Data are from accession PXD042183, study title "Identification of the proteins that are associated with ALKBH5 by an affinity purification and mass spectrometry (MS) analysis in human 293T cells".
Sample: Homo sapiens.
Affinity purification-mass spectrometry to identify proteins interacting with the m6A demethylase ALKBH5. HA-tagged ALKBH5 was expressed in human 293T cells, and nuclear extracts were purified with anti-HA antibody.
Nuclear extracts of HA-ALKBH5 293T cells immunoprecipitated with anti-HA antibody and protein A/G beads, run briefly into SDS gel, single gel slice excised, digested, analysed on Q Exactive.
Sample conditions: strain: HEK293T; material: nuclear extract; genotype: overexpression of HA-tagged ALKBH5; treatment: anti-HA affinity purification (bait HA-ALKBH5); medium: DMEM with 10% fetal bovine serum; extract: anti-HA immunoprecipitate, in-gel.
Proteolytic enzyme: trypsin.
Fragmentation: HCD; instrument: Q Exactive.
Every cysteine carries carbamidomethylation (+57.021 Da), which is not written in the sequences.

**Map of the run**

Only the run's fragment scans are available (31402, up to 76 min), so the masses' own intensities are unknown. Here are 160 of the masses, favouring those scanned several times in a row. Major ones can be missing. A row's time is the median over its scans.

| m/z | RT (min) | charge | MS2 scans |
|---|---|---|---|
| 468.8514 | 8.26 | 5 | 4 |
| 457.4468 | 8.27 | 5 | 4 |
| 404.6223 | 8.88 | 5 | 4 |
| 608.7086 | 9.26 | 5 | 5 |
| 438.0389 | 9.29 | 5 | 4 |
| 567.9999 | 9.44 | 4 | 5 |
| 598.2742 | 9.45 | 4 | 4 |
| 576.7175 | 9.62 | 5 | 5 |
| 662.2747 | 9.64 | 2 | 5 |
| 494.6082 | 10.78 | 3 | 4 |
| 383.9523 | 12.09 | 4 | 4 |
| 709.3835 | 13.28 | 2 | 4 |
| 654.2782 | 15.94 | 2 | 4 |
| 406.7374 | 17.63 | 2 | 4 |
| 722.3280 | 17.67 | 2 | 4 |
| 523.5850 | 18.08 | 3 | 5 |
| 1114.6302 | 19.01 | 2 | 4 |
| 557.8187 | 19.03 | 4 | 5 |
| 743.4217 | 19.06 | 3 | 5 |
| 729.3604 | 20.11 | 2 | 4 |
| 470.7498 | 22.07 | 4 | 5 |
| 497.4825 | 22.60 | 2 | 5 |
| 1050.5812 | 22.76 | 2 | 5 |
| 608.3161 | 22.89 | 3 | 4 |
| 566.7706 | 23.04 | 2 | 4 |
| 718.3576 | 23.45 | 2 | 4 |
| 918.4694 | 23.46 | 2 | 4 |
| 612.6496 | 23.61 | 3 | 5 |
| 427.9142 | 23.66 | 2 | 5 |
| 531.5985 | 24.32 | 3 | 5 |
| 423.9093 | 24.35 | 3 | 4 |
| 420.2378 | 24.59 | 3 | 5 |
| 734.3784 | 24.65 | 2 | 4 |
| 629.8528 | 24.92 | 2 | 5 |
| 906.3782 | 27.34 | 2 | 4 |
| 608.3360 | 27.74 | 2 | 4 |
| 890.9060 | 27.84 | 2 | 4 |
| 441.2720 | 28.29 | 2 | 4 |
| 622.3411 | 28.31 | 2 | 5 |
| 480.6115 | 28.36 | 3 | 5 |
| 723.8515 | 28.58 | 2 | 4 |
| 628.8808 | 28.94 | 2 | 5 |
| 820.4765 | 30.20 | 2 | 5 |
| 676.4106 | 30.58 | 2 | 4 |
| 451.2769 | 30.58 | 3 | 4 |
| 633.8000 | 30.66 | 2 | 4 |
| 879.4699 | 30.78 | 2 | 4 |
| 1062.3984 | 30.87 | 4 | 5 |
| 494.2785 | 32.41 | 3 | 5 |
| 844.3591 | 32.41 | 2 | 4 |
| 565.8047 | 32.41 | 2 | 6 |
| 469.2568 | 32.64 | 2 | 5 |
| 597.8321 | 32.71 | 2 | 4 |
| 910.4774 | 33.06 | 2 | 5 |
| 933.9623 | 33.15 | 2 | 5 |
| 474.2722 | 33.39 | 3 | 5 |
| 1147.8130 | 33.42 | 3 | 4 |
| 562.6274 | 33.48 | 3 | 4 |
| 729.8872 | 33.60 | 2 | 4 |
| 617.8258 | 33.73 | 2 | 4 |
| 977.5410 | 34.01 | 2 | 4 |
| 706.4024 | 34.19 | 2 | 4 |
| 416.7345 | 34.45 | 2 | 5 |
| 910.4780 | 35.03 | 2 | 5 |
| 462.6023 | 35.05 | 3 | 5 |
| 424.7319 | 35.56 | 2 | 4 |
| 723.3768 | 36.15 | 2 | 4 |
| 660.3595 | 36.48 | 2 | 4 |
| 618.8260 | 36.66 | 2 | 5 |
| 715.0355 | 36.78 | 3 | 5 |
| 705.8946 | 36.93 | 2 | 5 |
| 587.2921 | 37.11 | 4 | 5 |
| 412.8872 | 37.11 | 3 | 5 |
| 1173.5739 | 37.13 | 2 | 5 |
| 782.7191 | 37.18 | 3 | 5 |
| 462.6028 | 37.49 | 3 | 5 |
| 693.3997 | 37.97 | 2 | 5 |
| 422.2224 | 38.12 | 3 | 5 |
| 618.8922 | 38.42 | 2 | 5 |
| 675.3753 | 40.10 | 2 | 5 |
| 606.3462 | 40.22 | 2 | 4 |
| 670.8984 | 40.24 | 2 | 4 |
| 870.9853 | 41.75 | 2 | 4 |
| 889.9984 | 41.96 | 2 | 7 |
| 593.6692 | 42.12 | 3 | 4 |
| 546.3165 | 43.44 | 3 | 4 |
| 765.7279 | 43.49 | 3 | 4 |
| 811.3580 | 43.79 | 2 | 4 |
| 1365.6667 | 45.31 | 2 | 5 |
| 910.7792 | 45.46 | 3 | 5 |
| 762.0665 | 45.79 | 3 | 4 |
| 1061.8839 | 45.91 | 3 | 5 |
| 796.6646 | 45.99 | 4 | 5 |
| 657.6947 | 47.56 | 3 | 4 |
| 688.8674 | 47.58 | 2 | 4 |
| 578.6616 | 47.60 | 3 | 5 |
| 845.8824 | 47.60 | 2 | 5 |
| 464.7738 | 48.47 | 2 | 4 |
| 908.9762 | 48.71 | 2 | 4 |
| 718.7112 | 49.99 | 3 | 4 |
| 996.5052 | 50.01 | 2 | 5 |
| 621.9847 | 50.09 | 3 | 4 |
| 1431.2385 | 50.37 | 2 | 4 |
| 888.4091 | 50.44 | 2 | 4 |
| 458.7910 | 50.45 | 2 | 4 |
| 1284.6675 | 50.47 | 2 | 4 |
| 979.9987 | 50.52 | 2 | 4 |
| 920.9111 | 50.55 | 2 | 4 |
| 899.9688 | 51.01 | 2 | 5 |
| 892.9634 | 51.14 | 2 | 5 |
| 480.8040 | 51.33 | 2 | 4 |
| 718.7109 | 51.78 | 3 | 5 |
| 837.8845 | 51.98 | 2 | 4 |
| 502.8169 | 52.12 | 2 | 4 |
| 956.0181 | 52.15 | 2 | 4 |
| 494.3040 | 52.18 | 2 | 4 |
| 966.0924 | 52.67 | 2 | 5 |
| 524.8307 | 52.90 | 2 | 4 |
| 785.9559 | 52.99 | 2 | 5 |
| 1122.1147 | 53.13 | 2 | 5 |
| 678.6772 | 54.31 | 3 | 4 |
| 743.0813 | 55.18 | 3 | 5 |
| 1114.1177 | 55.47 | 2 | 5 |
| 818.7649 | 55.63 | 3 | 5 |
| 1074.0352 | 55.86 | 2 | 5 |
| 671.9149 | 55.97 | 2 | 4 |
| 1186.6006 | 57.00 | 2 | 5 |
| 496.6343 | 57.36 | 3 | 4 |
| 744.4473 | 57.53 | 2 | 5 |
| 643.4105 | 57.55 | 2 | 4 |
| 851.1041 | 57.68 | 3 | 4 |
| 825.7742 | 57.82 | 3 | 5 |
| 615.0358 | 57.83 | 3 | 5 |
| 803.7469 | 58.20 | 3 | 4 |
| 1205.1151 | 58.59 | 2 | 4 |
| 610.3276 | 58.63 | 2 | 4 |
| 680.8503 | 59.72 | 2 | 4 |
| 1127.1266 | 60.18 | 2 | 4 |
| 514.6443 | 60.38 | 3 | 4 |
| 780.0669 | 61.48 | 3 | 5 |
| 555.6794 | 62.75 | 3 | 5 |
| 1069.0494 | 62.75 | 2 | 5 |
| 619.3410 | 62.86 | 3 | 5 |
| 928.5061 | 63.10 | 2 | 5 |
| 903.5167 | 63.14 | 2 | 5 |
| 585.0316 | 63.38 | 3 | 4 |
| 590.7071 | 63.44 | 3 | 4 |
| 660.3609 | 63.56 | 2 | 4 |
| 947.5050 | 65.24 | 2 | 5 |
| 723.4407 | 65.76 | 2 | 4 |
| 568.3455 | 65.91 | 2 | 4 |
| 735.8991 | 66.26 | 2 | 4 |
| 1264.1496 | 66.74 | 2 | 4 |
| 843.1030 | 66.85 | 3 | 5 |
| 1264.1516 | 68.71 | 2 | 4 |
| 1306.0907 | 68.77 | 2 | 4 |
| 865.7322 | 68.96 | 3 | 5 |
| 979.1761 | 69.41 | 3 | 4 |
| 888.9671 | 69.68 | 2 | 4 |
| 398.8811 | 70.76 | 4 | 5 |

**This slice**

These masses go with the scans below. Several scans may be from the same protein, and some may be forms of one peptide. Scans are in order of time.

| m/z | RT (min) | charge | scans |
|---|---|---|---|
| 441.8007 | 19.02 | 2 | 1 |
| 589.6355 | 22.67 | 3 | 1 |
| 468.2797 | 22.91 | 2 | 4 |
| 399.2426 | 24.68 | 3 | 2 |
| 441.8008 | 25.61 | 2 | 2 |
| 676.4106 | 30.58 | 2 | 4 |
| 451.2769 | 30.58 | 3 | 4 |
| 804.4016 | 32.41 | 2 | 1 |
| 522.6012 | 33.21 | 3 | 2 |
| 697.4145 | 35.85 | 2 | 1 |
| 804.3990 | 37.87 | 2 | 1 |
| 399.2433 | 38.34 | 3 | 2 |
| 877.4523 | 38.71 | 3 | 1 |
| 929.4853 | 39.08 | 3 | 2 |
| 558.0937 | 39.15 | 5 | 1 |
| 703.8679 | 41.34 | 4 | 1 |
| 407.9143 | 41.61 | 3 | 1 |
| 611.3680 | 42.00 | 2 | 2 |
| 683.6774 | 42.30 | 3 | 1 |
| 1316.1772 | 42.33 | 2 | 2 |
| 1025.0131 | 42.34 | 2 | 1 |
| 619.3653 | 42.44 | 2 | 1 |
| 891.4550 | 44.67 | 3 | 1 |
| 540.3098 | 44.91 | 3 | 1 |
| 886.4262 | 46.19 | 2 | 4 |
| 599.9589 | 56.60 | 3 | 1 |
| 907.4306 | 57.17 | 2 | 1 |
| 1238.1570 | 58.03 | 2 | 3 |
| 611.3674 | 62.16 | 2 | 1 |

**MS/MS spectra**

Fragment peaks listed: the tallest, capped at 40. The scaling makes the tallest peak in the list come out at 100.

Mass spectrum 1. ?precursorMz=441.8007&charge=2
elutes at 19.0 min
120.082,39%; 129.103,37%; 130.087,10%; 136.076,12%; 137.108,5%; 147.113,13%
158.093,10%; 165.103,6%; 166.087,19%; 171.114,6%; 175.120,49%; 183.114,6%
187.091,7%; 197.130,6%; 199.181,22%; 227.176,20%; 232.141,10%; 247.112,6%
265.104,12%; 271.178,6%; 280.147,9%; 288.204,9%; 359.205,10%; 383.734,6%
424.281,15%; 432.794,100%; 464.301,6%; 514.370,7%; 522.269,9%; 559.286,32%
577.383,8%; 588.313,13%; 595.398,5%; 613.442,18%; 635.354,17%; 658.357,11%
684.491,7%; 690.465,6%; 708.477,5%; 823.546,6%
Peak labels: 175.120 -> y1 +R; 288.204 -> y2 +L; 514.370 -> y4 +II; 613.442 -> y5 +V; 595.398 -> b5; 708.477 -> b6 +L; 158.093 -> y1-17; 271.178 -> y2-17; 464.301 -> b4-18; 577.383 -> b5-18; 690.465 -> b6-18; 432.794 -> prec-18^2
Peptide candidates: {"(+42.01)-RAVIILR": "probable"}

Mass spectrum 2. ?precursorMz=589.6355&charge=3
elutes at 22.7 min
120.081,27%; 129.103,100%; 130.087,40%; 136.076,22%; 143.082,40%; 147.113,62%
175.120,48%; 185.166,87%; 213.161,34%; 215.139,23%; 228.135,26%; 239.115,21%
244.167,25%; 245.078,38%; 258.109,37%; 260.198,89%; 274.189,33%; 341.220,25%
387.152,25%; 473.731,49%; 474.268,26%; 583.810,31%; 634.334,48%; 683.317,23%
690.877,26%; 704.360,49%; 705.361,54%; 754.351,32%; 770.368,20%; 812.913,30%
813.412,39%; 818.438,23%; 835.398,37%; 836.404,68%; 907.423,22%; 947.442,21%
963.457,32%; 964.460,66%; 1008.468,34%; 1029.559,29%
Peak labels: 147.113 -> y1 +K; 260.198 -> y2 +I; 1029.559 -> y8; 583.810 -> y9^2 +H; 634.334 -> y10^2 +T; 690.877 -> y11^2 +I; 812.913 -> y13^2 +DE; 143.082 -> b2 +AA; 258.109 -> b3 +D; 387.152 -> b4 +E; 754.351 -> b13^2; 129.103 -> y1-18; 130.087 -> y1-17; 813.412 -> y13^2+i
Peptide candidates: {"AADEITHCIRPQDIK": "secure"}

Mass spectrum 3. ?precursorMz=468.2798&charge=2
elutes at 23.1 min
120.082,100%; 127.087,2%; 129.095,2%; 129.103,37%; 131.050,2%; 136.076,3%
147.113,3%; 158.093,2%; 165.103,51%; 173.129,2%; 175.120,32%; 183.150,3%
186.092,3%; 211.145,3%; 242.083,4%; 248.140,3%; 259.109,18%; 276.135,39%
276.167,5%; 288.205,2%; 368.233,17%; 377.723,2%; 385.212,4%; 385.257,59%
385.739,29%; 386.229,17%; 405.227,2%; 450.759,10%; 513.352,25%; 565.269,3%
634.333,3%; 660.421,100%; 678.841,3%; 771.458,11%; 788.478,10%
Peak labels: 175.120 -> y1 +R; 288.205 -> y2 +I; 385.257 -> y3 +P; 513.352 -> y4 +K; 660.421 -> y5 +F; 788.478 -> y6 +Q; 276.135 -> b2 +FQ; 158.093 -> y1-17; 368.233 -> y3-17; 771.458 -> y6-17; 386.229 -> y6-17^2; 259.109 -> b2-17; 248.140 -> a2; 183.150 -> internal-PI-28; 211.145 -> internal-PI; 120.082 -> imm. F
Peptide candidates: {"FQFKPIR": "secure"}

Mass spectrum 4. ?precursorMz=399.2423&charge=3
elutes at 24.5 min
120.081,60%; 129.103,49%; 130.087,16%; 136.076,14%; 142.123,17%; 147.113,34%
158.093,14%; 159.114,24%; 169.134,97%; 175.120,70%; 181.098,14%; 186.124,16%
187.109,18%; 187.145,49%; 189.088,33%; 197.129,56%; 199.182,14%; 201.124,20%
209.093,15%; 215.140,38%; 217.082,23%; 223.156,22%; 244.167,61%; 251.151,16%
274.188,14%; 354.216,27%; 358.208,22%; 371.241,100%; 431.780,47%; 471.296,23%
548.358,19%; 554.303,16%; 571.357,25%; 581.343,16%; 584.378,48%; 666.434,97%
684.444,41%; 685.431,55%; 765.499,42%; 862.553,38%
Peak labels: 175.120 -> y1 +R; 274.188 -> y2 +V; 371.241 -> y3 +P; 186.124 -> y3^2; 571.357 -> y5 +SL; 684.444 -> y6 +L; 187.109 -> b2 +VS; 158.093 -> y1-17; 354.216 -> y3-17; 666.434 -> y6-18; 765.499 -> y7-18; 862.553 -> y8-18; 431.780 -> y8-18^2; 159.114 -> a2; 169.134 -> internal-PV-28; 189.088 -> internal-SE-28; 197.129 -> internal-PV; 201.124 -> internal-LS; 217.082 -> internal-SE
Peptide candidates: {"VSEPVLSLPVR": "secure"}

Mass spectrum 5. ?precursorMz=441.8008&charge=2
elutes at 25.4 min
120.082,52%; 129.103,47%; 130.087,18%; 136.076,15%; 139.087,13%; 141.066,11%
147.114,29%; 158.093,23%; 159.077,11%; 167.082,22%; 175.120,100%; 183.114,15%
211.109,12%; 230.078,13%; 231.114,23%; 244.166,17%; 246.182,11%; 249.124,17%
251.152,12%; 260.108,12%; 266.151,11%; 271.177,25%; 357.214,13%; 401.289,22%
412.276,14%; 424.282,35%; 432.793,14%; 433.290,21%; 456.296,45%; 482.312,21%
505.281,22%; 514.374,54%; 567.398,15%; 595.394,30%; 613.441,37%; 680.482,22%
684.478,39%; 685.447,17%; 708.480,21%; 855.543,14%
The same precursor as scan 1, but 6 min later. Recurring here: that scan's b5, b6, y1, y4 and y5.
Peak labels: 175.120 -> y1 +R; 401.289 -> y3 +IL; 514.374 -> y4 +I; 613.441 -> y5 +V; 684.478 -> y6 +A; 482.312 -> b4; 595.394 -> b5 +I; 708.480 -> b6 +L; 158.093 -> y1-17; 271.177 -> y2-17; 567.398 -> a5; 680.482 -> a6; 432.793 -> prec-18^2; 433.290 -> prec-17^2
Peptide candidates: {"(+42.01)-RAVIILR": "probable"}

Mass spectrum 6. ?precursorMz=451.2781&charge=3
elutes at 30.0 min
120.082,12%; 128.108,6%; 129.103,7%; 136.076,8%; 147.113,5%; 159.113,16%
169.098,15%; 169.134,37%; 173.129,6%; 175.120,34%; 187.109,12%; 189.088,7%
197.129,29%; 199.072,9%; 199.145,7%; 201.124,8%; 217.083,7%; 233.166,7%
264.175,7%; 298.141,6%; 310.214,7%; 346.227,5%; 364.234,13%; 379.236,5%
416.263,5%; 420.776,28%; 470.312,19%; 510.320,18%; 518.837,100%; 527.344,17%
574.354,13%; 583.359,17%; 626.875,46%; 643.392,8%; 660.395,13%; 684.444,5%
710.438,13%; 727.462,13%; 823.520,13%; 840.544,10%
Compared with scan 4, this peptide measures about 156.11 Da heavier. The peaks in common include that scan's b2 and y1. Moved by the same mass, divided by the ion's charge: that scan's y3 to 527.344 (y4 here), y3^2 to 264.175 (y4^2 here), y5 to 727.462 (y6 here), y6 to 840.544 (y7 here).
Peak labels: 175.120 -> y1 +R; 527.344 -> y4 +PVR; 264.175 -> y4^2; 727.462 -> y6 +SL; 364.234 -> y6^2; 840.544 -> y7 +L; 420.776 -> y7^2; 470.312 -> y8^2 +V; 518.837 -> y9^2 +P; 346.227 -> y9^3; 583.359 -> y10^2 +E; 626.875 -> y11^2 +S; 187.109 -> b2 +VS; 510.320 -> y4-17; 710.438 -> y6-17; 823.520 -> y7-17; 574.354 -> y10-18^2; 169.098 -> b2-18; 298.141 -> b3-18; 159.113 -> a2; 169.134 -> internal-PV-28; 173.129 -> internal-LS-28; 189.088 -> internal-SE-28; 197.129 -> internal-PV; 199.072 -> internal-SE-18; 201.124 -> internal-LS; 217.083 -> internal-SE; 310.214 -> internal-PVL
Peptide candidates: {"VSEPVLSLPVRR": "secure"}

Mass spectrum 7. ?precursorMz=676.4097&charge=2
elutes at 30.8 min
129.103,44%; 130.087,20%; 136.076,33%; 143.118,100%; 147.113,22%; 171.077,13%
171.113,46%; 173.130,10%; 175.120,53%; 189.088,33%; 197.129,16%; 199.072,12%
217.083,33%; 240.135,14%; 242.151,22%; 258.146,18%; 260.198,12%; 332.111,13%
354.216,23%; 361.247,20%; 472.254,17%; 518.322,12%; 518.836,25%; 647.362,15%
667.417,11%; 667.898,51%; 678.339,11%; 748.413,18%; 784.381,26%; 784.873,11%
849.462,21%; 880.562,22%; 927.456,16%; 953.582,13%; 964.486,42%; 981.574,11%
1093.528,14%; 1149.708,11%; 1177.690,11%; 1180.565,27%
Peak labels: 175.120 -> y1 +R; 880.562 -> y8; 472.254 -> b4; 981.574 -> b9; 1177.690 -> b11 +PV; 354.216 -> y3-17; 667.417 -> y6-17; 953.582 -> a9; 667.898 -> prec-17^2
Peptide candidates: {"RVSEPVLSLPVR": "favoured"}

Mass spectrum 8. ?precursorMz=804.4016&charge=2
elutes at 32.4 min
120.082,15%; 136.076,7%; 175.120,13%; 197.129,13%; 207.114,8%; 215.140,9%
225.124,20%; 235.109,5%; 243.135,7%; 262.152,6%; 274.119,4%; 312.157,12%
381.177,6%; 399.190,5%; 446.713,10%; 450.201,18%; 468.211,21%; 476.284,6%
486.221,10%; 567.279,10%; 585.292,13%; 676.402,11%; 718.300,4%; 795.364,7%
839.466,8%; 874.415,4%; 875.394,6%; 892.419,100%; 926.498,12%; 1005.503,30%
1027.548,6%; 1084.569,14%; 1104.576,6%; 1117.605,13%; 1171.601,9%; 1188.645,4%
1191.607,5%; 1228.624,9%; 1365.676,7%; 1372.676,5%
Peak labels: 175.120 -> y1 +R; 795.364 -> y7; 892.419 -> y8 +P; 446.713 -> y8^2; 1005.503 -> y9 +L; 1104.576 -> y10 +V; 1191.607 -> y11 +S; 1365.676 -> y13 +SS; 243.135 -> b2 +(+42.01)-SL; 874.415 -> y8-18; 875.394 -> y8-17; 225.124 -> b2-18; 312.157 -> b3-18; 399.190 -> b4-18; 486.221 -> b5-18; 585.292 -> b6-18; 215.140 -> a2; 207.114 -> internal-YA-28; 235.109 -> internal-YA; 136.076 -> imm. Y
Peptide candidates: {"(+42.01)-SLSSSVLPPSYASDR": "probable"}

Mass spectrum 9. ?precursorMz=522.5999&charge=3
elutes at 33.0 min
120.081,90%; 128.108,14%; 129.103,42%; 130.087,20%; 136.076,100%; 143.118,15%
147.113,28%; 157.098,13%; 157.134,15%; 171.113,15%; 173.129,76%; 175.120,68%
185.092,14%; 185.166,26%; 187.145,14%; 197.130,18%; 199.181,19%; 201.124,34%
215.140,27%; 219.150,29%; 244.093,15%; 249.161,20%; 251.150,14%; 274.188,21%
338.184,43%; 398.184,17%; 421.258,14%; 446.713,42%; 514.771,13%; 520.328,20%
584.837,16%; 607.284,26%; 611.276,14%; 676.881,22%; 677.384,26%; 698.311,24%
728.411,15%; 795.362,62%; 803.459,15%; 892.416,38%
Compared with scan 8, this peptide measures about 42.01 Da lighter. Shared peaks include that scan's y1, y7, y8 and y8^2. Shifted by that mass: that scan's b2 to 201.124.
Peak labels: 175.120 -> y1 +R; 611.276 -> y5; 698.311 -> y6 +S; 795.362 -> y7 +P; 398.184 -> y7^2; 892.416 -> y8 +P; 446.713 -> y8^2; 201.124 -> b2 +SL; 173.129 -> a2; 157.098 -> internal-PS-28; 185.092 -> internal-PS; 136.076 -> imm. Y
Peptide candidates: {"SLSSSVLPPSYASDR": "probable"}

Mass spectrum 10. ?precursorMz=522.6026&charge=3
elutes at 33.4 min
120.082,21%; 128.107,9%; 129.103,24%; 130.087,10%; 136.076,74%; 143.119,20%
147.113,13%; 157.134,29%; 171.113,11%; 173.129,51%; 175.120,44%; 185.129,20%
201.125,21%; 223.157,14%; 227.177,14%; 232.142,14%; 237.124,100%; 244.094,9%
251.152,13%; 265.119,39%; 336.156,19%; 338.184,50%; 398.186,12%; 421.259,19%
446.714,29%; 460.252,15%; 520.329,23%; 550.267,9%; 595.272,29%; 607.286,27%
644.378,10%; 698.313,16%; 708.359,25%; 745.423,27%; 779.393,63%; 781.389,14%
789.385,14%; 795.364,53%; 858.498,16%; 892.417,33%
The same precursor as scan 9 and at about the same time. Shared peaks include that scan's b2, y1, y6, y7, y7^2, y8 and y8^2.
Peak labels: 175.120 -> y1 +R; 698.313 -> y6; 795.364 -> y7 +P; 398.186 -> y7^2; 892.417 -> y8 +P; 446.714 -> y8^2; 201.125 -> b2 +SL; 173.129 -> a2; 136.076 -> imm. Y
Peptide candidates: {"SLSSSVLPPSYASDR": "probable"}

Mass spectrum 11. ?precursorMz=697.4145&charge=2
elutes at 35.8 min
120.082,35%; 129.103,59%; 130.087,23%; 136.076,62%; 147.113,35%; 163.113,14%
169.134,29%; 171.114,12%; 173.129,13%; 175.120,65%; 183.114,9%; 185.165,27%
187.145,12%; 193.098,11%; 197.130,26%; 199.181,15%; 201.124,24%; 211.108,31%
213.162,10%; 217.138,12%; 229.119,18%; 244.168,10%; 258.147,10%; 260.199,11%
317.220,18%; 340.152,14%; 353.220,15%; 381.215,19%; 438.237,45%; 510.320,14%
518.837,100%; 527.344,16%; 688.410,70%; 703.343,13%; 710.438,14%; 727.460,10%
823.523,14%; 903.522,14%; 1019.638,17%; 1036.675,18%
Peak labels: 175.120 -> y1 +R; 527.344 -> y4 +PVR; 727.460 -> y6 +SL; 1036.675 -> y9 +PVL; 518.837 -> y9^2; 229.119 -> b2 +(+42.01)-VS; 510.320 -> y4-17; 710.438 -> y6-17; 823.523 -> y7-17; 1019.638 -> y9-17; 211.108 -> b2-18; 340.152 -> b3-18; 201.124 -> a2; 688.410 -> prec-18^2; 169.134 -> internal-PV-28; 185.165 -> internal-VL-28; 197.130 -> internal-PV; 213.162 -> internal-VL
Peptide candidates: {"(+42.01)-VSEPVLSLPVRR": "uncertain"}

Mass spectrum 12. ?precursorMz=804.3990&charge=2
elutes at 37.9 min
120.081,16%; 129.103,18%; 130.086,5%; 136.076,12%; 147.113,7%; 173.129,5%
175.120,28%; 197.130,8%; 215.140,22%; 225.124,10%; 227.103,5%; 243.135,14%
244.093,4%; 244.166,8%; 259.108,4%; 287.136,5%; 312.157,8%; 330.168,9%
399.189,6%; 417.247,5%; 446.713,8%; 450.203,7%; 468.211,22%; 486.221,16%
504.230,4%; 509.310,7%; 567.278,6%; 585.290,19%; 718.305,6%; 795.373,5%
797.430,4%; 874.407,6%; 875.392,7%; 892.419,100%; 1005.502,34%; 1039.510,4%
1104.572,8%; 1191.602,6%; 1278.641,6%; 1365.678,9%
The same precursor as scan 8, but 5 min later. Shared peaks include that scan's y1, y7, y8, y8^2, y9, y10, y11 and y13.
Peak labels: 175.120 -> y1 +R; 795.373 -> y7; 892.419 -> y8 +P; 446.713 -> y8^2; 1005.502 -> y9 +L; 1104.572 -> y10 +V; 1191.602 -> y11 +S; 1278.641 -> y12 +S; 1365.678 -> y13 +S; 243.135 -> b2 +(+42.01)-SL; 330.168 -> b3 +S; 504.230 -> b5 +SS; 874.407 -> y8-18; 875.392 -> y8-17; 225.124 -> b2-18; 312.157 -> b3-18; 399.189 -> b4-18; 486.221 -> b5-18; 585.290 -> b6-18; 215.140 -> a2; 136.076 -> imm. Y
Peptide candidates: {"(+42.01)-SLSSSVLPPSYASDR": "favoured"}

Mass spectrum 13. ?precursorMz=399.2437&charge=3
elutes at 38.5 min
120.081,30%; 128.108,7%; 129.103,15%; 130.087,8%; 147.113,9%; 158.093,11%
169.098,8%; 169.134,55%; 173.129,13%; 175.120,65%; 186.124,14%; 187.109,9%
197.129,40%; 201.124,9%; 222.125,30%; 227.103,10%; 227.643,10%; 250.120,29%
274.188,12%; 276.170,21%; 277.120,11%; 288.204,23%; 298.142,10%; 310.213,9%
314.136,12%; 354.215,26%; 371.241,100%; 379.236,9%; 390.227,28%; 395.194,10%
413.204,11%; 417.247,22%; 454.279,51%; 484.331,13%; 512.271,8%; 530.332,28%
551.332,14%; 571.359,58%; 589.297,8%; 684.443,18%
The same precursor as scan 4, but 14 min later. Shared peaks include scan 4's b2, y1, y2, y3, y3^2, y5 and y6.
Peak labels: 175.120 -> y1 +R; 274.188 -> y2 +V; 371.241 -> y3 +P; 186.124 -> y3^2; 484.331 -> y4 +L; 571.359 -> y5 +S; 684.443 -> y6 +L; 187.109 -> b2 +VS; 413.204 -> b4 +EP; 512.271 -> b5 +V; 158.093 -> y1-17; 354.215 -> y3-17; 169.098 -> b2-18; 298.142 -> b3-18; 395.194 -> b4-18; 169.134 -> internal-PV-28; 173.129 -> internal-LS-28; 197.129 -> internal-PV; 201.124 -> internal-LS; 227.103 -> internal-EP; 310.213 -> internal-PVL; 314.136 -> internal-SEP
Peptide candidates: {"VSEPVLSLPVR": "secure"}

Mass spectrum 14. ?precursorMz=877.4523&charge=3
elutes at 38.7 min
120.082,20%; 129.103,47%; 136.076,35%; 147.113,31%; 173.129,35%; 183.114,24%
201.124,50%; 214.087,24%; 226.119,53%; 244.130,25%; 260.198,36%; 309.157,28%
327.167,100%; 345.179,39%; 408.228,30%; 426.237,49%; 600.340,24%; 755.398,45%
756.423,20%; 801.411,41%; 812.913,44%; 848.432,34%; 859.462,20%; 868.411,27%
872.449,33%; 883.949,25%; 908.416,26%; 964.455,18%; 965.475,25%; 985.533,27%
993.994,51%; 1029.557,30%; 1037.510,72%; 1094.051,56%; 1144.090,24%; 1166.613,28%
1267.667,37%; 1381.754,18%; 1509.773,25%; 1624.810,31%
Relative to scan 2, this peptide measures about 863.45 Da heavier. The peaks in common include scan 2's y1, y2, y8 and y13^2.
Peak labels: 147.113 -> y1 +K; 260.198 -> y2 +I; 600.340 -> y5 +PQD; 1029.557 -> y8 +CIR; 1166.613 -> y9 +H; 1267.667 -> y10 +T; 755.398 -> y12^2 +EI; 1624.810 -> y13 +D; 812.913 -> y13^2; 848.432 -> y14^2 +A; 883.949 -> y15^2 +A; 965.475 -> y16^2 +Y; 993.994 -> y17^2 +G; 1037.510 -> y18^2 +S; 1094.051 -> y19^2 +L; 244.130 -> b3 +GSV; 345.179 -> b4 +T; 129.103 -> y1-18; 226.119 -> b3-18; 327.167 -> b4-18; 426.237 -> b5-18; 173.129 -> internal-VT-28; 183.114 -> internal-VT-18; 201.124 -> internal-VT; 136.076 -> imm. Y
Peptide candidates: {"GSVTVLSGYAADEITHCIRPQDIK": "secure"}

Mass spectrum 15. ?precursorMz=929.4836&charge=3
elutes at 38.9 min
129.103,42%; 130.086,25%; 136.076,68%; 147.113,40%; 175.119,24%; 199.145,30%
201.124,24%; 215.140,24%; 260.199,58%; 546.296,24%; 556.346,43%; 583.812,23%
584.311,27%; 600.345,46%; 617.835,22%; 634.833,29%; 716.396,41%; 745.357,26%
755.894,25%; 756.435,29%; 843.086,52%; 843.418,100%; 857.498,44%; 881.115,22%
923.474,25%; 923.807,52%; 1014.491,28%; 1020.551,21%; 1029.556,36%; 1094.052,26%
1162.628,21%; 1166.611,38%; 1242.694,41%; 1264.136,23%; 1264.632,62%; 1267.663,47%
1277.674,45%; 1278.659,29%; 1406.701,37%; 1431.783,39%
Compared with scan 14, the neutral mass is about 156.09 Da heavier. Shared peaks include scan 14's y1, y2, y8, y9 and y10. Moved by the same mass: scan 14's y5 to 756.435 (y6 here).
Peak labels: 147.113 -> y1 +K; 260.199 -> y2 +I; 756.435 -> y6; 1029.556 -> y8 +CI; 1166.611 -> y9 +H; 583.812 -> y9^2; 1267.663 -> y10 +T; 600.345 -> b6; 857.498 -> b9 +LSG; 1020.551 -> b10 +Y; 546.296 -> b11^2 +A; 1162.628 -> b12 +A; 1277.674 -> b13 +D; 1406.701 -> b14 +E; 1094.052 -> b20^2; 1264.136 -> b23^2 +PQD; 129.103 -> y1-18; 130.086 -> y1-17; 1278.659 -> y23-17^2; 923.474 -> prec-18^3; 923.807 -> prec-17^3; 201.124 -> internal-VT; 215.140 -> internal-IT; 136.076 -> imm. Y; 584.311 -> y9^2+i; 1264.632 -> b23^2+i
Peptide candidates: {"RGSVTVLSGYAADEITHCIRPQDIK": "secure"}

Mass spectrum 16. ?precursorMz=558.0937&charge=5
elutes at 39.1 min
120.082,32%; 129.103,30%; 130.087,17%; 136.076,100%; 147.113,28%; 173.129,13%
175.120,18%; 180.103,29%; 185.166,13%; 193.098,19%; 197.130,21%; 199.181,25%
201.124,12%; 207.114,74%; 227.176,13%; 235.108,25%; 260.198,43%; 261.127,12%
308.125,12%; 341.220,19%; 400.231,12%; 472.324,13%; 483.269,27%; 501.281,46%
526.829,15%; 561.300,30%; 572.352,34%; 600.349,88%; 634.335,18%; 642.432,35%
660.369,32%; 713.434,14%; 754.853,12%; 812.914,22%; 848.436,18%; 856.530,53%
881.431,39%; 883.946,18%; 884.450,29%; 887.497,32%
Same neutral mass as scan 15, at another charge and at about the same time. Shared peaks include scan 15's b6, y1 and y2.
Peak labels: 147.113 -> y1 +K; 260.198 -> y2 +I; 634.335 -> y10^2; 812.914 -> y13^2 +DEI; 848.436 -> y14^2 +A; 883.946 -> y15^2 +A; 400.231 -> b4; 501.281 -> b5 +T; 600.349 -> b6 +V; 713.434 -> b7 +L; 129.103 -> y1-18; 130.087 -> y1-17; 483.269 -> b5-18; 572.352 -> a6; 308.125 -> internal-SGY; 136.076 -> imm. Y; 884.450 -> y15^2+i
Peptide candidates: {"RGSVTVLSGYAADEITHCIRPQDIK": "probable"}

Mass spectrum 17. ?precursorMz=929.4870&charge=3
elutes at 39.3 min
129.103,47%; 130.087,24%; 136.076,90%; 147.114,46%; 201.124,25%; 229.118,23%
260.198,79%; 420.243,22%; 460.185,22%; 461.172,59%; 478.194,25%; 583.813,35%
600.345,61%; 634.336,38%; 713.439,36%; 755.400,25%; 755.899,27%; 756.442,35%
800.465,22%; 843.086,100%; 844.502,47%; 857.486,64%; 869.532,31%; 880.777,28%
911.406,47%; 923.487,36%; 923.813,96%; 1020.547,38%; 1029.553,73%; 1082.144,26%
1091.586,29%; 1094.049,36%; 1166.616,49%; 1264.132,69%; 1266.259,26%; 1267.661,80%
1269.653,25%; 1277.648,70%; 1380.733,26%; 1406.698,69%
The same neutral mass as scan 16, in a different charge state and at about the same time. The peaks in common include that scan's b6, b7, y1, y2 and y10^2.
Peak labels: 147.114 -> y1 +K; 260.198 -> y2 +I; 756.442 -> y6; 869.532 -> y7 +I; 1029.553 -> y8 +C; 1166.616 -> y9 +H; 583.813 -> y9^2; 1267.661 -> y10 +T; 634.336 -> y10^2; 1380.733 -> y11 +I; 755.400 -> y12^2 +E; 600.345 -> b6; 713.439 -> b7 +L; 800.465 -> b8 +S; 857.486 -> b9 +G; 1020.547 -> b10 +Y; 1091.586 -> b11 +A; 1277.648 -> b13 +AD; 1406.698 -> b14 +E; 1094.049 -> b20^2; 1264.132 -> b23^2 +PQD; 129.103 -> y1-18; 130.087 -> y1-17; 420.243 -> b9-18^2; 923.487 -> prec-18^3; 923.813 -> prec-17^3; 201.124 -> internal-VT; 229.118 -> internal-DI; 136.076 -> imm. Y; 755.899 -> y12^2+i
Peptide candidates: {"RGSVTVLSGYAADEITHCIRPQDIK": "secure"}

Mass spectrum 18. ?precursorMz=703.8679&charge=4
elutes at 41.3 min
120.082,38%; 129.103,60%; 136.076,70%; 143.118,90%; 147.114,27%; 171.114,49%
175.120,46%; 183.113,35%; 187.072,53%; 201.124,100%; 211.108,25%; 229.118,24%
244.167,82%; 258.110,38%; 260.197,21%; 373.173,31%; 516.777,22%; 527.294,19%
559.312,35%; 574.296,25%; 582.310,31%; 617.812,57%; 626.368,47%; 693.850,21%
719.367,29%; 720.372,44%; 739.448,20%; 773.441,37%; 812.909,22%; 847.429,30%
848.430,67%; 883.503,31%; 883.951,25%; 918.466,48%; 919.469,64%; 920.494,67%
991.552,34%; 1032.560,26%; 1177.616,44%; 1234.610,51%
Peak labels: no ion series assigned
Peptide candidates: unidentified

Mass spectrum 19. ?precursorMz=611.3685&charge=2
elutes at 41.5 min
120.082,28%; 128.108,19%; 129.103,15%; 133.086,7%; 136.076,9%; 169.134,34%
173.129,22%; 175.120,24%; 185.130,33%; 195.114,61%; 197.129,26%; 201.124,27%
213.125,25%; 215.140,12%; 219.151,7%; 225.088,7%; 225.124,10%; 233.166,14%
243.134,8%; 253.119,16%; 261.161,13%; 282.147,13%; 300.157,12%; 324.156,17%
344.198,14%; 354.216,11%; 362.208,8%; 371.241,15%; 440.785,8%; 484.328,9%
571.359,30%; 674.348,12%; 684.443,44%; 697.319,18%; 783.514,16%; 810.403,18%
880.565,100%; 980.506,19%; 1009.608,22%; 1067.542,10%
Against scan 13, the neutral mass is about 26.01 Da heavier. Shared peaks include scan 13's y1, y3, y4, y5 and y6. Shifted by that mass: that scan's b2 to 213.125.
Peak labels: 175.120 -> y1 +R; 371.241 -> y3 +PV; 484.328 -> y4 +L; 571.359 -> y5 +S; 684.443 -> y6 +L; 783.514 -> y7 +V; 880.565 -> y8 +P; 440.785 -> y8^2; 1009.608 -> y9 +E; 213.125 -> b2 +(+26.02)-VS; 354.216 -> y3-17; 195.114 -> b2-18; 324.156 -> b3-18; 185.130 -> a2; 169.134 -> internal-PV-28; 173.129 -> internal-LS-28; 197.129 -> internal-PV; 201.124 -> internal-LS
Peptide candidates: {"(+26.02)-VSEPVLSLPVR": "probable"}

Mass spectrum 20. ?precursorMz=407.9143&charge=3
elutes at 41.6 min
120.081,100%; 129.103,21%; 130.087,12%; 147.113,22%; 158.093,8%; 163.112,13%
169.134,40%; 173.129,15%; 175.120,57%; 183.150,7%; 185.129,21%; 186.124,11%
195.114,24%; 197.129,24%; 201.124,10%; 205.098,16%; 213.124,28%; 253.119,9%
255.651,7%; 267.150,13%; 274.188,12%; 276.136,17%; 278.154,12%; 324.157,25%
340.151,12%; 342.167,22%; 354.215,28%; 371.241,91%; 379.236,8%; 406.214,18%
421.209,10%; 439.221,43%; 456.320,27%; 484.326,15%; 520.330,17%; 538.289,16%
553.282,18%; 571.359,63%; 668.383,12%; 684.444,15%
The same neutral mass as scan 19, at another charge and at about the same time. The peaks in common include that scan's b2, y1, y3, y4, y5 and y6.
Peak labels: 175.120 -> y1 +R; 274.188 -> y2 +V; 371.241 -> y3 +P; 186.124 -> y3^2; 484.326 -> y4 +L; 571.359 -> y5 +S; 684.444 -> y6 +L; 213.124 -> b2 +(+26.02)-VS; 342.167 -> b3 +E; 439.221 -> b4 +P; 538.289 -> b5 +V; 158.093 -> y1-17; 354.215 -> y3-17; 195.114 -> b2-18; 324.157 -> b3-18; 421.209 -> b4-18; 185.129 -> a2; 169.134 -> internal-PV-28; 173.129 -> internal-LS-28; 197.129 -> internal-PV; 201.124 -> internal-LS
Peptide candidates: {"(+26.02)-VSEPVLSLPVR": "probable"}

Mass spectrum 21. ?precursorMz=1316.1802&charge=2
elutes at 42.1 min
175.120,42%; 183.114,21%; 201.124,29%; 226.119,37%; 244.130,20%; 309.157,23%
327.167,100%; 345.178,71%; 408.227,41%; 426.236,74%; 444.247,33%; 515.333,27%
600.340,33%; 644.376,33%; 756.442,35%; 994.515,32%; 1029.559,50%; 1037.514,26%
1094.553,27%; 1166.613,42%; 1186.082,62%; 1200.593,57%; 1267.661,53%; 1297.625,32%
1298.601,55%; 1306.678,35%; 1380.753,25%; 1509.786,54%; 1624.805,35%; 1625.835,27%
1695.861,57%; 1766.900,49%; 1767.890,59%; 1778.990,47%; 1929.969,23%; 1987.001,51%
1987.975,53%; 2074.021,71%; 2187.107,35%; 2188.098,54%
Peak labels: 600.340 -> y5; 756.442 -> y6 +R; 1029.559 -> y8 +CI; 1166.613 -> y9 +H; 1267.661 -> y10 +T; 1380.753 -> y11 +I; 1509.786 -> y12 +E; 1624.805 -> y13 +D; 1695.861 -> y14 +A; 1766.900 -> y15 +A; 1929.969 -> y16 +Y; 1987.001 -> y17 +G; 2074.021 -> y18 +S; 1037.514 -> y18^2; 2187.107 -> y19 +L; 244.130 -> b3 +GSV; 345.178 -> b4 +T; 444.247 -> b5 +V; 1186.082 -> b22^2; 226.119 -> b3-18; 327.167 -> b4-18; 426.236 -> b5-18; 1306.678 -> prec-18^2; 183.114 -> internal-VT-18; 201.124 -> internal-VT; 1767.890 -> y15+i; 2188.098 -> y19+i
Peptide candidates: {"GSVTVLSGYAADEITHCIRPQDIK as its M+1 isotope": "secure"}

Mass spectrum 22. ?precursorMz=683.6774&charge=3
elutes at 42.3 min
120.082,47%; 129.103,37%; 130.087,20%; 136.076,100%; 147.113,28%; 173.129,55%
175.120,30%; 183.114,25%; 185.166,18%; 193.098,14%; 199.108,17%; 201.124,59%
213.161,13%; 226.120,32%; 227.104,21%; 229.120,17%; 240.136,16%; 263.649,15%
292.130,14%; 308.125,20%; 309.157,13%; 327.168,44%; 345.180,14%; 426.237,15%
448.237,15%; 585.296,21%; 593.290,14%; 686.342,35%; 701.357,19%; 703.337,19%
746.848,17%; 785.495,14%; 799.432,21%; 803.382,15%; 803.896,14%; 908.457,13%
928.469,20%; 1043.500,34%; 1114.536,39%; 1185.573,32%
Compared with scan 14, the neutral mass is about 581.32 Da lighter. The peaks in common include scan 14's b4. Moved by the same mass, divided by the ion's charge: that scan's y8 to 448.237 (y3 here), y9 to 585.296 (y4 here), y10 to 686.342 (y5 here), y13 to 1043.500 (y8 here), y15^2 to 593.290 (y10^2 here).
Peak labels: 175.120 -> y1 +R; 448.237 -> y3 +CI; 585.296 -> y4 +H; 686.342 -> y5 +T; 799.432 -> y6 +I; 928.469 -> y7 +E; 1043.500 -> y8 +D; 1114.536 -> y9 +A; 1185.573 -> y10 +A; 593.290 -> y10^2; 703.337 -> y12^2 +GY; 746.848 -> y13^2 +S; 803.382 -> y14^2 +L; 345.180 -> b4; 226.120 -> b3-18; 327.168 -> b4-18; 426.237 -> b5-18; 173.129 -> internal-VT-28; 183.114 -> internal-VT-18; 185.166 -> internal-VL-28; 201.124 -> internal-VT; 213.161 -> internal-VL; 292.130 -> internal-GYA; 308.125 -> internal-SGY; 136.076 -> imm. Y
Peptide candidates: {"GSVTVLSGYAADEITHCIR": "secure"}

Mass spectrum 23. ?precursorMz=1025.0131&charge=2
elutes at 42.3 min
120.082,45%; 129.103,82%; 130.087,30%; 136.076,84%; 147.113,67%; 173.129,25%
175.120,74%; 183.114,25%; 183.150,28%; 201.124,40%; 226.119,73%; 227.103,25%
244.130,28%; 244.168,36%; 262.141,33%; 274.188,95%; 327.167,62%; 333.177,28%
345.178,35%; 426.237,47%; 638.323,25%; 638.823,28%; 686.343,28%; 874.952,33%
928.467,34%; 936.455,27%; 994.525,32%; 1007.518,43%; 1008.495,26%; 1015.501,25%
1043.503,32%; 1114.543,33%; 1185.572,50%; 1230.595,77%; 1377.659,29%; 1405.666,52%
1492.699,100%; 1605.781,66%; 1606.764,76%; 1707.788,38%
The same neutral mass as scan 22, in a different charge state and at about the same time. Recurring here: scan 22's b4, y1, y5, y7, y8, y9 and y10.
Peak labels: 175.120 -> y1 +R; 686.343 -> y5; 928.467 -> y7 +EI; 1043.503 -> y8 +D; 1114.543 -> y9 +A; 1185.572 -> y10 +A; 1405.666 -> y12 +GY; 1492.699 -> y13 +S; 1605.781 -> y14 +L; 244.130 -> b3 +GSV; 345.178 -> b4 +T; 226.119 -> b3-18; 327.167 -> b4-18; 426.237 -> b5-18; 173.129 -> internal-VT-28; 183.114 -> internal-VT-18; 201.124 -> internal-VT; 136.076 -> imm. Y
Peptide candidates: {"GSVTVLSGYAADEITHCIR": "secure"}

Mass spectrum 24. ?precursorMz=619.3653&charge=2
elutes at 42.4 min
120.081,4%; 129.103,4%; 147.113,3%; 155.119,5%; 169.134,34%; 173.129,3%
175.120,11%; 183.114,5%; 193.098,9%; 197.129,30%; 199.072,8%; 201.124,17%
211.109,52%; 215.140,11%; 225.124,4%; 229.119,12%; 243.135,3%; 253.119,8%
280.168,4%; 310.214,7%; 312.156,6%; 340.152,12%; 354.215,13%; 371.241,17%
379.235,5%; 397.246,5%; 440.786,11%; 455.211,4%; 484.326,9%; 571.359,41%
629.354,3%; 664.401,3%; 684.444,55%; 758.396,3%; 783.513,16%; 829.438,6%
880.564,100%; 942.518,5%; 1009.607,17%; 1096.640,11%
Relative to scan 13, this peptide measures about 42.01 Da heavier. Recurring here: that scan's y1, y3, y4, y5 and y6. Shifted by that mass: that scan's b2 to 229.119, b4 to 455.211.
Peak labels: 175.120 -> y1 +R; 371.241 -> y3 +PV; 484.326 -> y4 +L; 571.359 -> y5 +S; 684.444 -> y6 +L; 783.513 -> y7 +V; 880.564 -> y8 +P; 440.786 -> y8^2; 1009.607 -> y9 +E; 1096.640 -> y10 +S; 229.119 -> b2 +(+42.01)-VS; 455.211 -> b4 +EP; 354.215 -> y3-17; 211.109 -> b2-18; 340.152 -> b3-18; 201.124 -> a2; 169.134 -> internal-PV-28; 197.129 -> internal-PV; 310.214 -> internal-PVL; 397.246 -> internal-PVLS
Peptide candidates: {"(+42.01)-VSEPVLSLPVR": "probable"}

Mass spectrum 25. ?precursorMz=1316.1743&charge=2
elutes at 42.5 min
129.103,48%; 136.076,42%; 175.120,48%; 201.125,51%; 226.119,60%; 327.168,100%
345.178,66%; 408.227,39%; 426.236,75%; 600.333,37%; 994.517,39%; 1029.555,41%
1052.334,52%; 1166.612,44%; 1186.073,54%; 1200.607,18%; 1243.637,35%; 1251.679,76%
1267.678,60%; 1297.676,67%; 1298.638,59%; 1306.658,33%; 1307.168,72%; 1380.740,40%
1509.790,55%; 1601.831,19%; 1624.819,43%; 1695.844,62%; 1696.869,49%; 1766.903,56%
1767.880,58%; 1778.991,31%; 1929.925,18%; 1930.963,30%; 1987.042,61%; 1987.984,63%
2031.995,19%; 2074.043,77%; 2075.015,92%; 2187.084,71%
Peak labels: 600.333 -> y5; 1029.555 -> y8 +CIR; 1166.612 -> y9 +H; 1267.678 -> y10 +T; 1380.740 -> y11 +I; 1509.790 -> y12 +E; 1624.819 -> y13 +D; 1695.844 -> y14 +A; 1766.903 -> y15 +A; 1929.925 -> y16 +Y; 2074.043 -> y18 +SG; 2187.084 -> y19 +L; 1243.637 -> y22^2 +VTV; 345.178 -> b4; 1186.073 -> b22^2; 129.103 -> y1-18; 226.119 -> b3-18; 327.168 -> b4-18; 426.236 -> b5-18; 1306.658 -> prec-18^2; 1307.168 -> prec-17^2; 201.125 -> internal-VT; 136.076 -> imm. Y
Peptide candidates: {"GSVTVLSGYAADEITHCIRPQDIK as its M+1 isotope": "secure"}

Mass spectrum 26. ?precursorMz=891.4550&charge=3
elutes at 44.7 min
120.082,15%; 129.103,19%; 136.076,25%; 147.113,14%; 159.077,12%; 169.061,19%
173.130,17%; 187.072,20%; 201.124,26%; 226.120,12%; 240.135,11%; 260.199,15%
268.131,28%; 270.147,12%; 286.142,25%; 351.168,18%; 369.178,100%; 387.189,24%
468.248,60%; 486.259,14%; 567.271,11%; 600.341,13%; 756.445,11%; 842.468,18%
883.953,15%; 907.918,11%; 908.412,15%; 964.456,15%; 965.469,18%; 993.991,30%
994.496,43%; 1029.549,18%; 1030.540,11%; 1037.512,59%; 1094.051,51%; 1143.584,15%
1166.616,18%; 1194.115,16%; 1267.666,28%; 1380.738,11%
Relative to scan 14, this peptide measures about 42.01 Da heavier. The peaks in common include that scan's y5, y8, y9, y10, y15^2, y17^2, y18^2 and y19^2. Shifted by that mass: that scan's b3 to 286.142, b4 to 387.189.
Peak labels: 147.113 -> y1 +K; 260.199 -> y2 +I; 600.341 -> y5 +PQD; 756.445 -> y6 +R; 1029.549 -> y8 +CI; 1166.616 -> y9 +H; 1267.666 -> y10 +T; 1380.738 -> y11 +I; 883.953 -> y15^2; 993.991 -> y17^2 +GY; 1037.512 -> y18^2 +S; 1094.051 -> y19^2 +L; 1143.584 -> y20^2 +V; 1194.115 -> y21^2 +T; 187.072 -> b2 +(+42.01)-GS; 286.142 -> b3 +V; 387.189 -> b4 +T; 486.259 -> b5 +V; 129.103 -> y1-18; 169.061 -> b2-18; 268.131 -> b3-18; 369.178 -> b4-18; 468.248 -> b5-18; 1030.540 -> b11-18; 159.077 -> a2; 173.130 -> internal-VT-28; 201.124 -> internal-VT; 226.120 -> internal-PQ; 136.076 -> imm. Y; 994.496 -> y17^2+i
Peptide candidates: {"(+42.01)-GSVTVLSGYAADEITHCIRPQDIK": "probable"}

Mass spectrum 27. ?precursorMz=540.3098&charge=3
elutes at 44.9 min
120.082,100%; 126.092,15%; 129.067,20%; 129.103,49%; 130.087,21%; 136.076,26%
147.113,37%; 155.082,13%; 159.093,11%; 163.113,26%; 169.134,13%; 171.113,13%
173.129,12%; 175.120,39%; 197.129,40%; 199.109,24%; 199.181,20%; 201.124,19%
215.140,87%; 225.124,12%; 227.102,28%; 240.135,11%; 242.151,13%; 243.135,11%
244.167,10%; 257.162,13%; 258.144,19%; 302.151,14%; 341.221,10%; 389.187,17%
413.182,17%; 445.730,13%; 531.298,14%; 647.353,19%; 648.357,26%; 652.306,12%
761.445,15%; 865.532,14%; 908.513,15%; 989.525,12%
Peak labels: 147.113 -> y1 +K; 244.167 -> y4^2 +VIQ; 865.532 -> y7 +HQL; 243.135 -> b2 +EI; 129.103 -> y1-18; 130.087 -> y1-17; 257.162 -> y2-18; 258.144 -> y2-17; 225.124 -> b2-18; 215.140 -> a2; 413.182 -> internal-PEW; 159.093 -> imm. W
Peptide candidates: {"EIPEWVHQLVIQK": "favoured"}

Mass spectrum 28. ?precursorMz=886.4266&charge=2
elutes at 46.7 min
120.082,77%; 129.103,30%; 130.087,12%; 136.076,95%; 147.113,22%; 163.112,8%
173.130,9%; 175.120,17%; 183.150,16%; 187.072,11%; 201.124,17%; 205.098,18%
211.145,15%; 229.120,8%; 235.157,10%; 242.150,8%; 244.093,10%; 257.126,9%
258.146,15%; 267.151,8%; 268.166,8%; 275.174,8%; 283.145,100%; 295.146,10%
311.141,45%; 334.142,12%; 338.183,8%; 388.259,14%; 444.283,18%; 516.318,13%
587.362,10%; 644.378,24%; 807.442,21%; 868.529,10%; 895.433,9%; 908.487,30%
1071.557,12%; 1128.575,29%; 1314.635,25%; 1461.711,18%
Peak labels: 147.113 -> y1 +K; 275.174 -> y2 +Q; 388.259 -> y3 +L; 516.318 -> y4 +Q; 587.362 -> y5 +A; 644.378 -> y6 +G; 807.442 -> y7 +Y; 908.487 -> y8 +T; 1071.557 -> y9 +Y; 1128.575 -> y10 +G; 1314.635 -> y12 +GE; 1461.711 -> y13 +F; 311.141 -> b2 +YF; 129.103 -> y1-18; 130.087 -> y1-17; 258.146 -> y2-17; 283.145 -> a2; 187.072 -> internal-GE; 205.098 -> internal-FG; 242.150 -> internal-QL; 244.093 -> internal-GEG; 257.126 -> internal-GAQ; 267.151 -> internal-FF-28; 295.146 -> internal-FF; 334.142 -> internal-FGE; 120.082 -> imm. F; 136.076 -> imm. Y
Peptide candidates: {"YFFGEGYTYGAQLQK": "secure"}

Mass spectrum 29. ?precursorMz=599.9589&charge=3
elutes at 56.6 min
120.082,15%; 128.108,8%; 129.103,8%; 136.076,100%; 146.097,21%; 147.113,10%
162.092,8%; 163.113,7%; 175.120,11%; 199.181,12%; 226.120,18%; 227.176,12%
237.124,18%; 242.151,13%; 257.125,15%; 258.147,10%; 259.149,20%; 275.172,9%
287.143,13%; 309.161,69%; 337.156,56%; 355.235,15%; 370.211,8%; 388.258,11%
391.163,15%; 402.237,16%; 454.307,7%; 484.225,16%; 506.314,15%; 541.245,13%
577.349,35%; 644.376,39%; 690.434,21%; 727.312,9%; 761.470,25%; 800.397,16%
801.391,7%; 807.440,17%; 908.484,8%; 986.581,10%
Compared with scan 28, the neutral mass is about 26.02 Da heavier. Recurring here: that scan's y1, y2, y3, y6, y7 and y8. Moved by the same mass: that scan's b2 to 337.156.
Peak labels: 147.113 -> y1 +K; 275.172 -> y2 +Q; 388.258 -> y3 +L; 644.376 -> y6 +GAQ; 807.440 -> y7 +Y; 908.484 -> y8 +T; 337.156 -> b2 +(+26.02)-YF; 484.225 -> b3 +F; 541.245 -> b4 +G; 727.312 -> b6 +EG; 129.103 -> y1-18; 258.147 -> y2-17; 162.092 -> a1; 309.161 -> a2; 242.151 -> internal-QL; 257.125 -> internal-GAQ; 370.211 -> internal-QLQ; 391.163 -> internal-FGEG; 120.082 -> imm. F; 136.076 -> imm. Y
Peptide candidates: {"(+26.02)-YFFGEGYTYGAQLQK": "probable"}

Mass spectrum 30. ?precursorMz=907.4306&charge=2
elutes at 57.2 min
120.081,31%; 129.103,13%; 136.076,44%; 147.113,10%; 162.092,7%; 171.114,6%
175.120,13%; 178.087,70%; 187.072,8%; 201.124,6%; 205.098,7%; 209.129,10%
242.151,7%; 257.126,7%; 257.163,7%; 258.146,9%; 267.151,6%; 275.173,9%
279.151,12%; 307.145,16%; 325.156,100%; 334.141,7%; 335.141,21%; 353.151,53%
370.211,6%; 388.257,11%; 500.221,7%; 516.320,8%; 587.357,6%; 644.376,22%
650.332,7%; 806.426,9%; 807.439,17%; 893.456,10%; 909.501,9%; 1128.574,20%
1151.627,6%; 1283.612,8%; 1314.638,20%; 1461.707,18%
Against scan 28, this peptide measures about 42.01 Da heavier. The peaks in common include scan 28's y3, y4, y5, y6, y7, y10, y12 and y13. Shifted by that mass: that scan's b2 to 353.151.
Peak labels: 147.113 -> y1 +K; 275.173 -> y2 +Q; 388.257 -> y3 +L; 516.320 -> y4 +Q; 587.357 -> y5 +A; 644.376 -> y6 +G; 807.439 -> y7 +Y; 1128.574 -> y10 +GYT; 1314.638 -> y12 +GE; 1461.707 -> y13 +F; 353.151 -> b2 +(+42.01)-YF; 500.221 -> b3 +F; 129.103 -> y1-18; 257.163 -> y2-18; 258.146 -> y2-17; 335.141 -> b2-18; 178.087 -> a1; 325.156 -> a2; 187.072 -> internal-GE; 205.098 -> internal-FG; 242.151 -> internal-QL; 257.126 -> internal-GAQ; 334.141 -> internal-FGE; 370.211 -> internal-QLQ; 120.081 -> imm. F; 136.076 -> imm. Y
Peptide candidates: {"(+42.01)-YFFGEGYTYGAQLQK": "favoured"}

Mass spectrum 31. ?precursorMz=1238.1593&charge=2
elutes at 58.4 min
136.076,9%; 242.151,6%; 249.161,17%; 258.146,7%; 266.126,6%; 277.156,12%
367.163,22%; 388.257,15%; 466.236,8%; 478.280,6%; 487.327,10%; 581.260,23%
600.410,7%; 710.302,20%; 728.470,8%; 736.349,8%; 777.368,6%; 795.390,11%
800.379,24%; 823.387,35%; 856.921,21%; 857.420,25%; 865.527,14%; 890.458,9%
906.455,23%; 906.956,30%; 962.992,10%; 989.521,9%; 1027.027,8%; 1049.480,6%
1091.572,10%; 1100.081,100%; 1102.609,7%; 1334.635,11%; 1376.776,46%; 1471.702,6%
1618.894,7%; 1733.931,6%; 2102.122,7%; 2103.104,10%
Peak labels: 388.257 -> y3 +IQK; 487.327 -> y4 +V; 600.410 -> y5 +L; 728.470 -> y6 +Q; 865.527 -> y7 +H; 1376.776 -> y11; 1618.894 -> y13 +EI; 1733.931 -> y14 +D; 1100.081 -> y19^2; 277.156 -> b2 +LY; 258.146 -> y2-17; 1091.572 -> y19-17^2; 249.161 -> a2; 242.151 -> internal-QL; 266.126 -> internal-HQ; 367.163 -> internal-PPGD; 478.280 -> internal-VHQL; 581.260 -> internal-PPGDVD; 777.368 -> internal-PEWVHQ; 136.076 -> imm. Y
Peptide candidates: {"LYPPGDVDEIPEWVHQLVIQK": "secure"}

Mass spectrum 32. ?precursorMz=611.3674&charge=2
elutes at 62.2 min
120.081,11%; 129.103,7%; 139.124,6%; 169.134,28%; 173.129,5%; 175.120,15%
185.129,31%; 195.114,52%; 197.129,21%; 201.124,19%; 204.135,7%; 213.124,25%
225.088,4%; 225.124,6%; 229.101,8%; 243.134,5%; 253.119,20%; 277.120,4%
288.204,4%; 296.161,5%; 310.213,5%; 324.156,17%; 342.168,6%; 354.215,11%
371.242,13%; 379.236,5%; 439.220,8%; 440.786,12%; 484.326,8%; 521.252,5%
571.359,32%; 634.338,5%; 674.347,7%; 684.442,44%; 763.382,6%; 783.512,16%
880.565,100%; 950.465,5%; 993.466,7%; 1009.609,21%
Same neutral mass as scan 20, at another charge, but 21 min later. The peaks in common include that scan's b2, b3, b4, y1, y3, y4, y5 and y6.
Peak labels: 175.120 -> y1 +R; 371.242 -> y3 +PV; 484.326 -> y4 +L; 571.359 -> y5 +S; 684.442 -> y6 +L; 783.512 -> y7 +V; 880.565 -> y8 +P; 440.786 -> y8^2; 1009.609 -> y9 +E; 213.124 -> b2 +(+26.02)-VS; 342.168 -> b3 +E; 439.220 -> b4 +P; 354.215 -> y3-17; 195.114 -> b2-18; 324.156 -> b3-18; 185.129 -> a2; 169.134 -> internal-PV-28; 173.129 -> internal-LS-28; 197.129 -> internal-PV; 201.124 -> internal-LS; 310.213 -> internal-PVL
Peptide candidates: {"(+26.02)-VSEPVLSLPVR": "probable"}

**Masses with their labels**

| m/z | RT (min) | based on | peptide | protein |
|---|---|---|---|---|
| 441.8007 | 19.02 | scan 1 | (+42.01)-RAVIILR | ALKBH5 |
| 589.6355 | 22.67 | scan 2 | AADEITHCIRPQDIK | ALKBH5 |
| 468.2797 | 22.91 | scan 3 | FQFKPIR | ALKBH5 |
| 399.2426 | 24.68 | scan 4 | VSEPVLSLPVR | ALKBH5 |
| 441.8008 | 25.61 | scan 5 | (+42.01)-RAVIILR | ALKBH5 |
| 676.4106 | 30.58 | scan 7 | RVSEPVLSLPVR (uncertain) | ALKBH5, if the peptide is right |
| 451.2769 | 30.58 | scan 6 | VSEPVLSLPVRR | ALKBH5 |
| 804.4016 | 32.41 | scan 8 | (+42.01)-SLSSSVLPPSYASDR | ALKBH5 |
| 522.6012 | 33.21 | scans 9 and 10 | SLSSSVLPPSYASDR | ALKBH5 |
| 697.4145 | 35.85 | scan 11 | (+42.01)-VSEPVLSLPVRR (only a guess) | ALKBH5, if the peptide is right |
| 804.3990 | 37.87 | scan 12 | (+42.01)-SLSSSVLPPSYASDR (uncertain) | ALKBH5, if the peptide is right |
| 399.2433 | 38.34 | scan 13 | VSEPVLSLPVR | ALKBH5 |
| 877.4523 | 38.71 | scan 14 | GSVTVLSGYAADEITHCIRPQDIK | ALKBH5 |
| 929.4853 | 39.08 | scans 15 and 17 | RGSVTVLSGYAADEITHCIRPQDIK | ALKBH5 |
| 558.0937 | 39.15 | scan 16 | RGSVTVLSGYAADEITHCIRPQDIK | ALKBH5 |
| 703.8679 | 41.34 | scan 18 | unknown | - |
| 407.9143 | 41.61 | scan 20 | (+26.02)-VSEPVLSLPVR | ALKBH5 |
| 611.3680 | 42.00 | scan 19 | (+26.02)-VSEPVLSLPVR | ALKBH5 |
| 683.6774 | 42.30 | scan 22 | GSVTVLSGYAADEITHCIR | ALKBH5 |
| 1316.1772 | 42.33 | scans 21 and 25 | GSVTVLSGYAADEITHCIRPQDIK as its M+1 isotope | ALKBH5 |
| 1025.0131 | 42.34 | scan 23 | GSVTVLSGYAADEITHCIR | ALKBH5 |
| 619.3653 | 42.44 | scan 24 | (+42.01)-VSEPVLSLPVR | ALKBH5 |
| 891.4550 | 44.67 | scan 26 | (+42.01)-GSVTVLSGYAADEITHCIRPQDIK | ALKBH5 |
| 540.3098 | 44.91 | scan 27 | EIPEWVHQLVIQK (uncertain) | ALKBH5, if the peptide is right |
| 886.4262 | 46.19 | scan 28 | YFFGEGYTYGAQLQK | ALKBH5 |
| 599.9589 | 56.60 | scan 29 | (+26.02)-YFFGEGYTYGAQLQK | ALKBH5 |
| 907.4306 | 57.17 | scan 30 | (+42.01)-YFFGEGYTYGAQLQK (uncertain) | ALKBH5, if the peptide is right |
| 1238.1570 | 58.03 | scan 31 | LYPPGDVDEIPEWVHQLVIQK | ALKBH5 |
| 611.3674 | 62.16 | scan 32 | (+26.02)-VSEPVLSLPVR | ALKBH5 |

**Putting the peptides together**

- Scans 1, 2, 3, 4, 5, 6, 8, 9, 10, 13, 14, 15, 16, 17, 19, 20, 21, 22, 23, 24, 25, 26, 28, 29, 31 and 32: 11 peptides of RNA demethylase ALKBH5 (ALKBH5, Q6P6C2). These scans cover residues 133-147, 155-175, 232-274, 277-283 and 296-310 of its 394 residues. Scans 7, 11, 12, 27 and 30 may belong here too.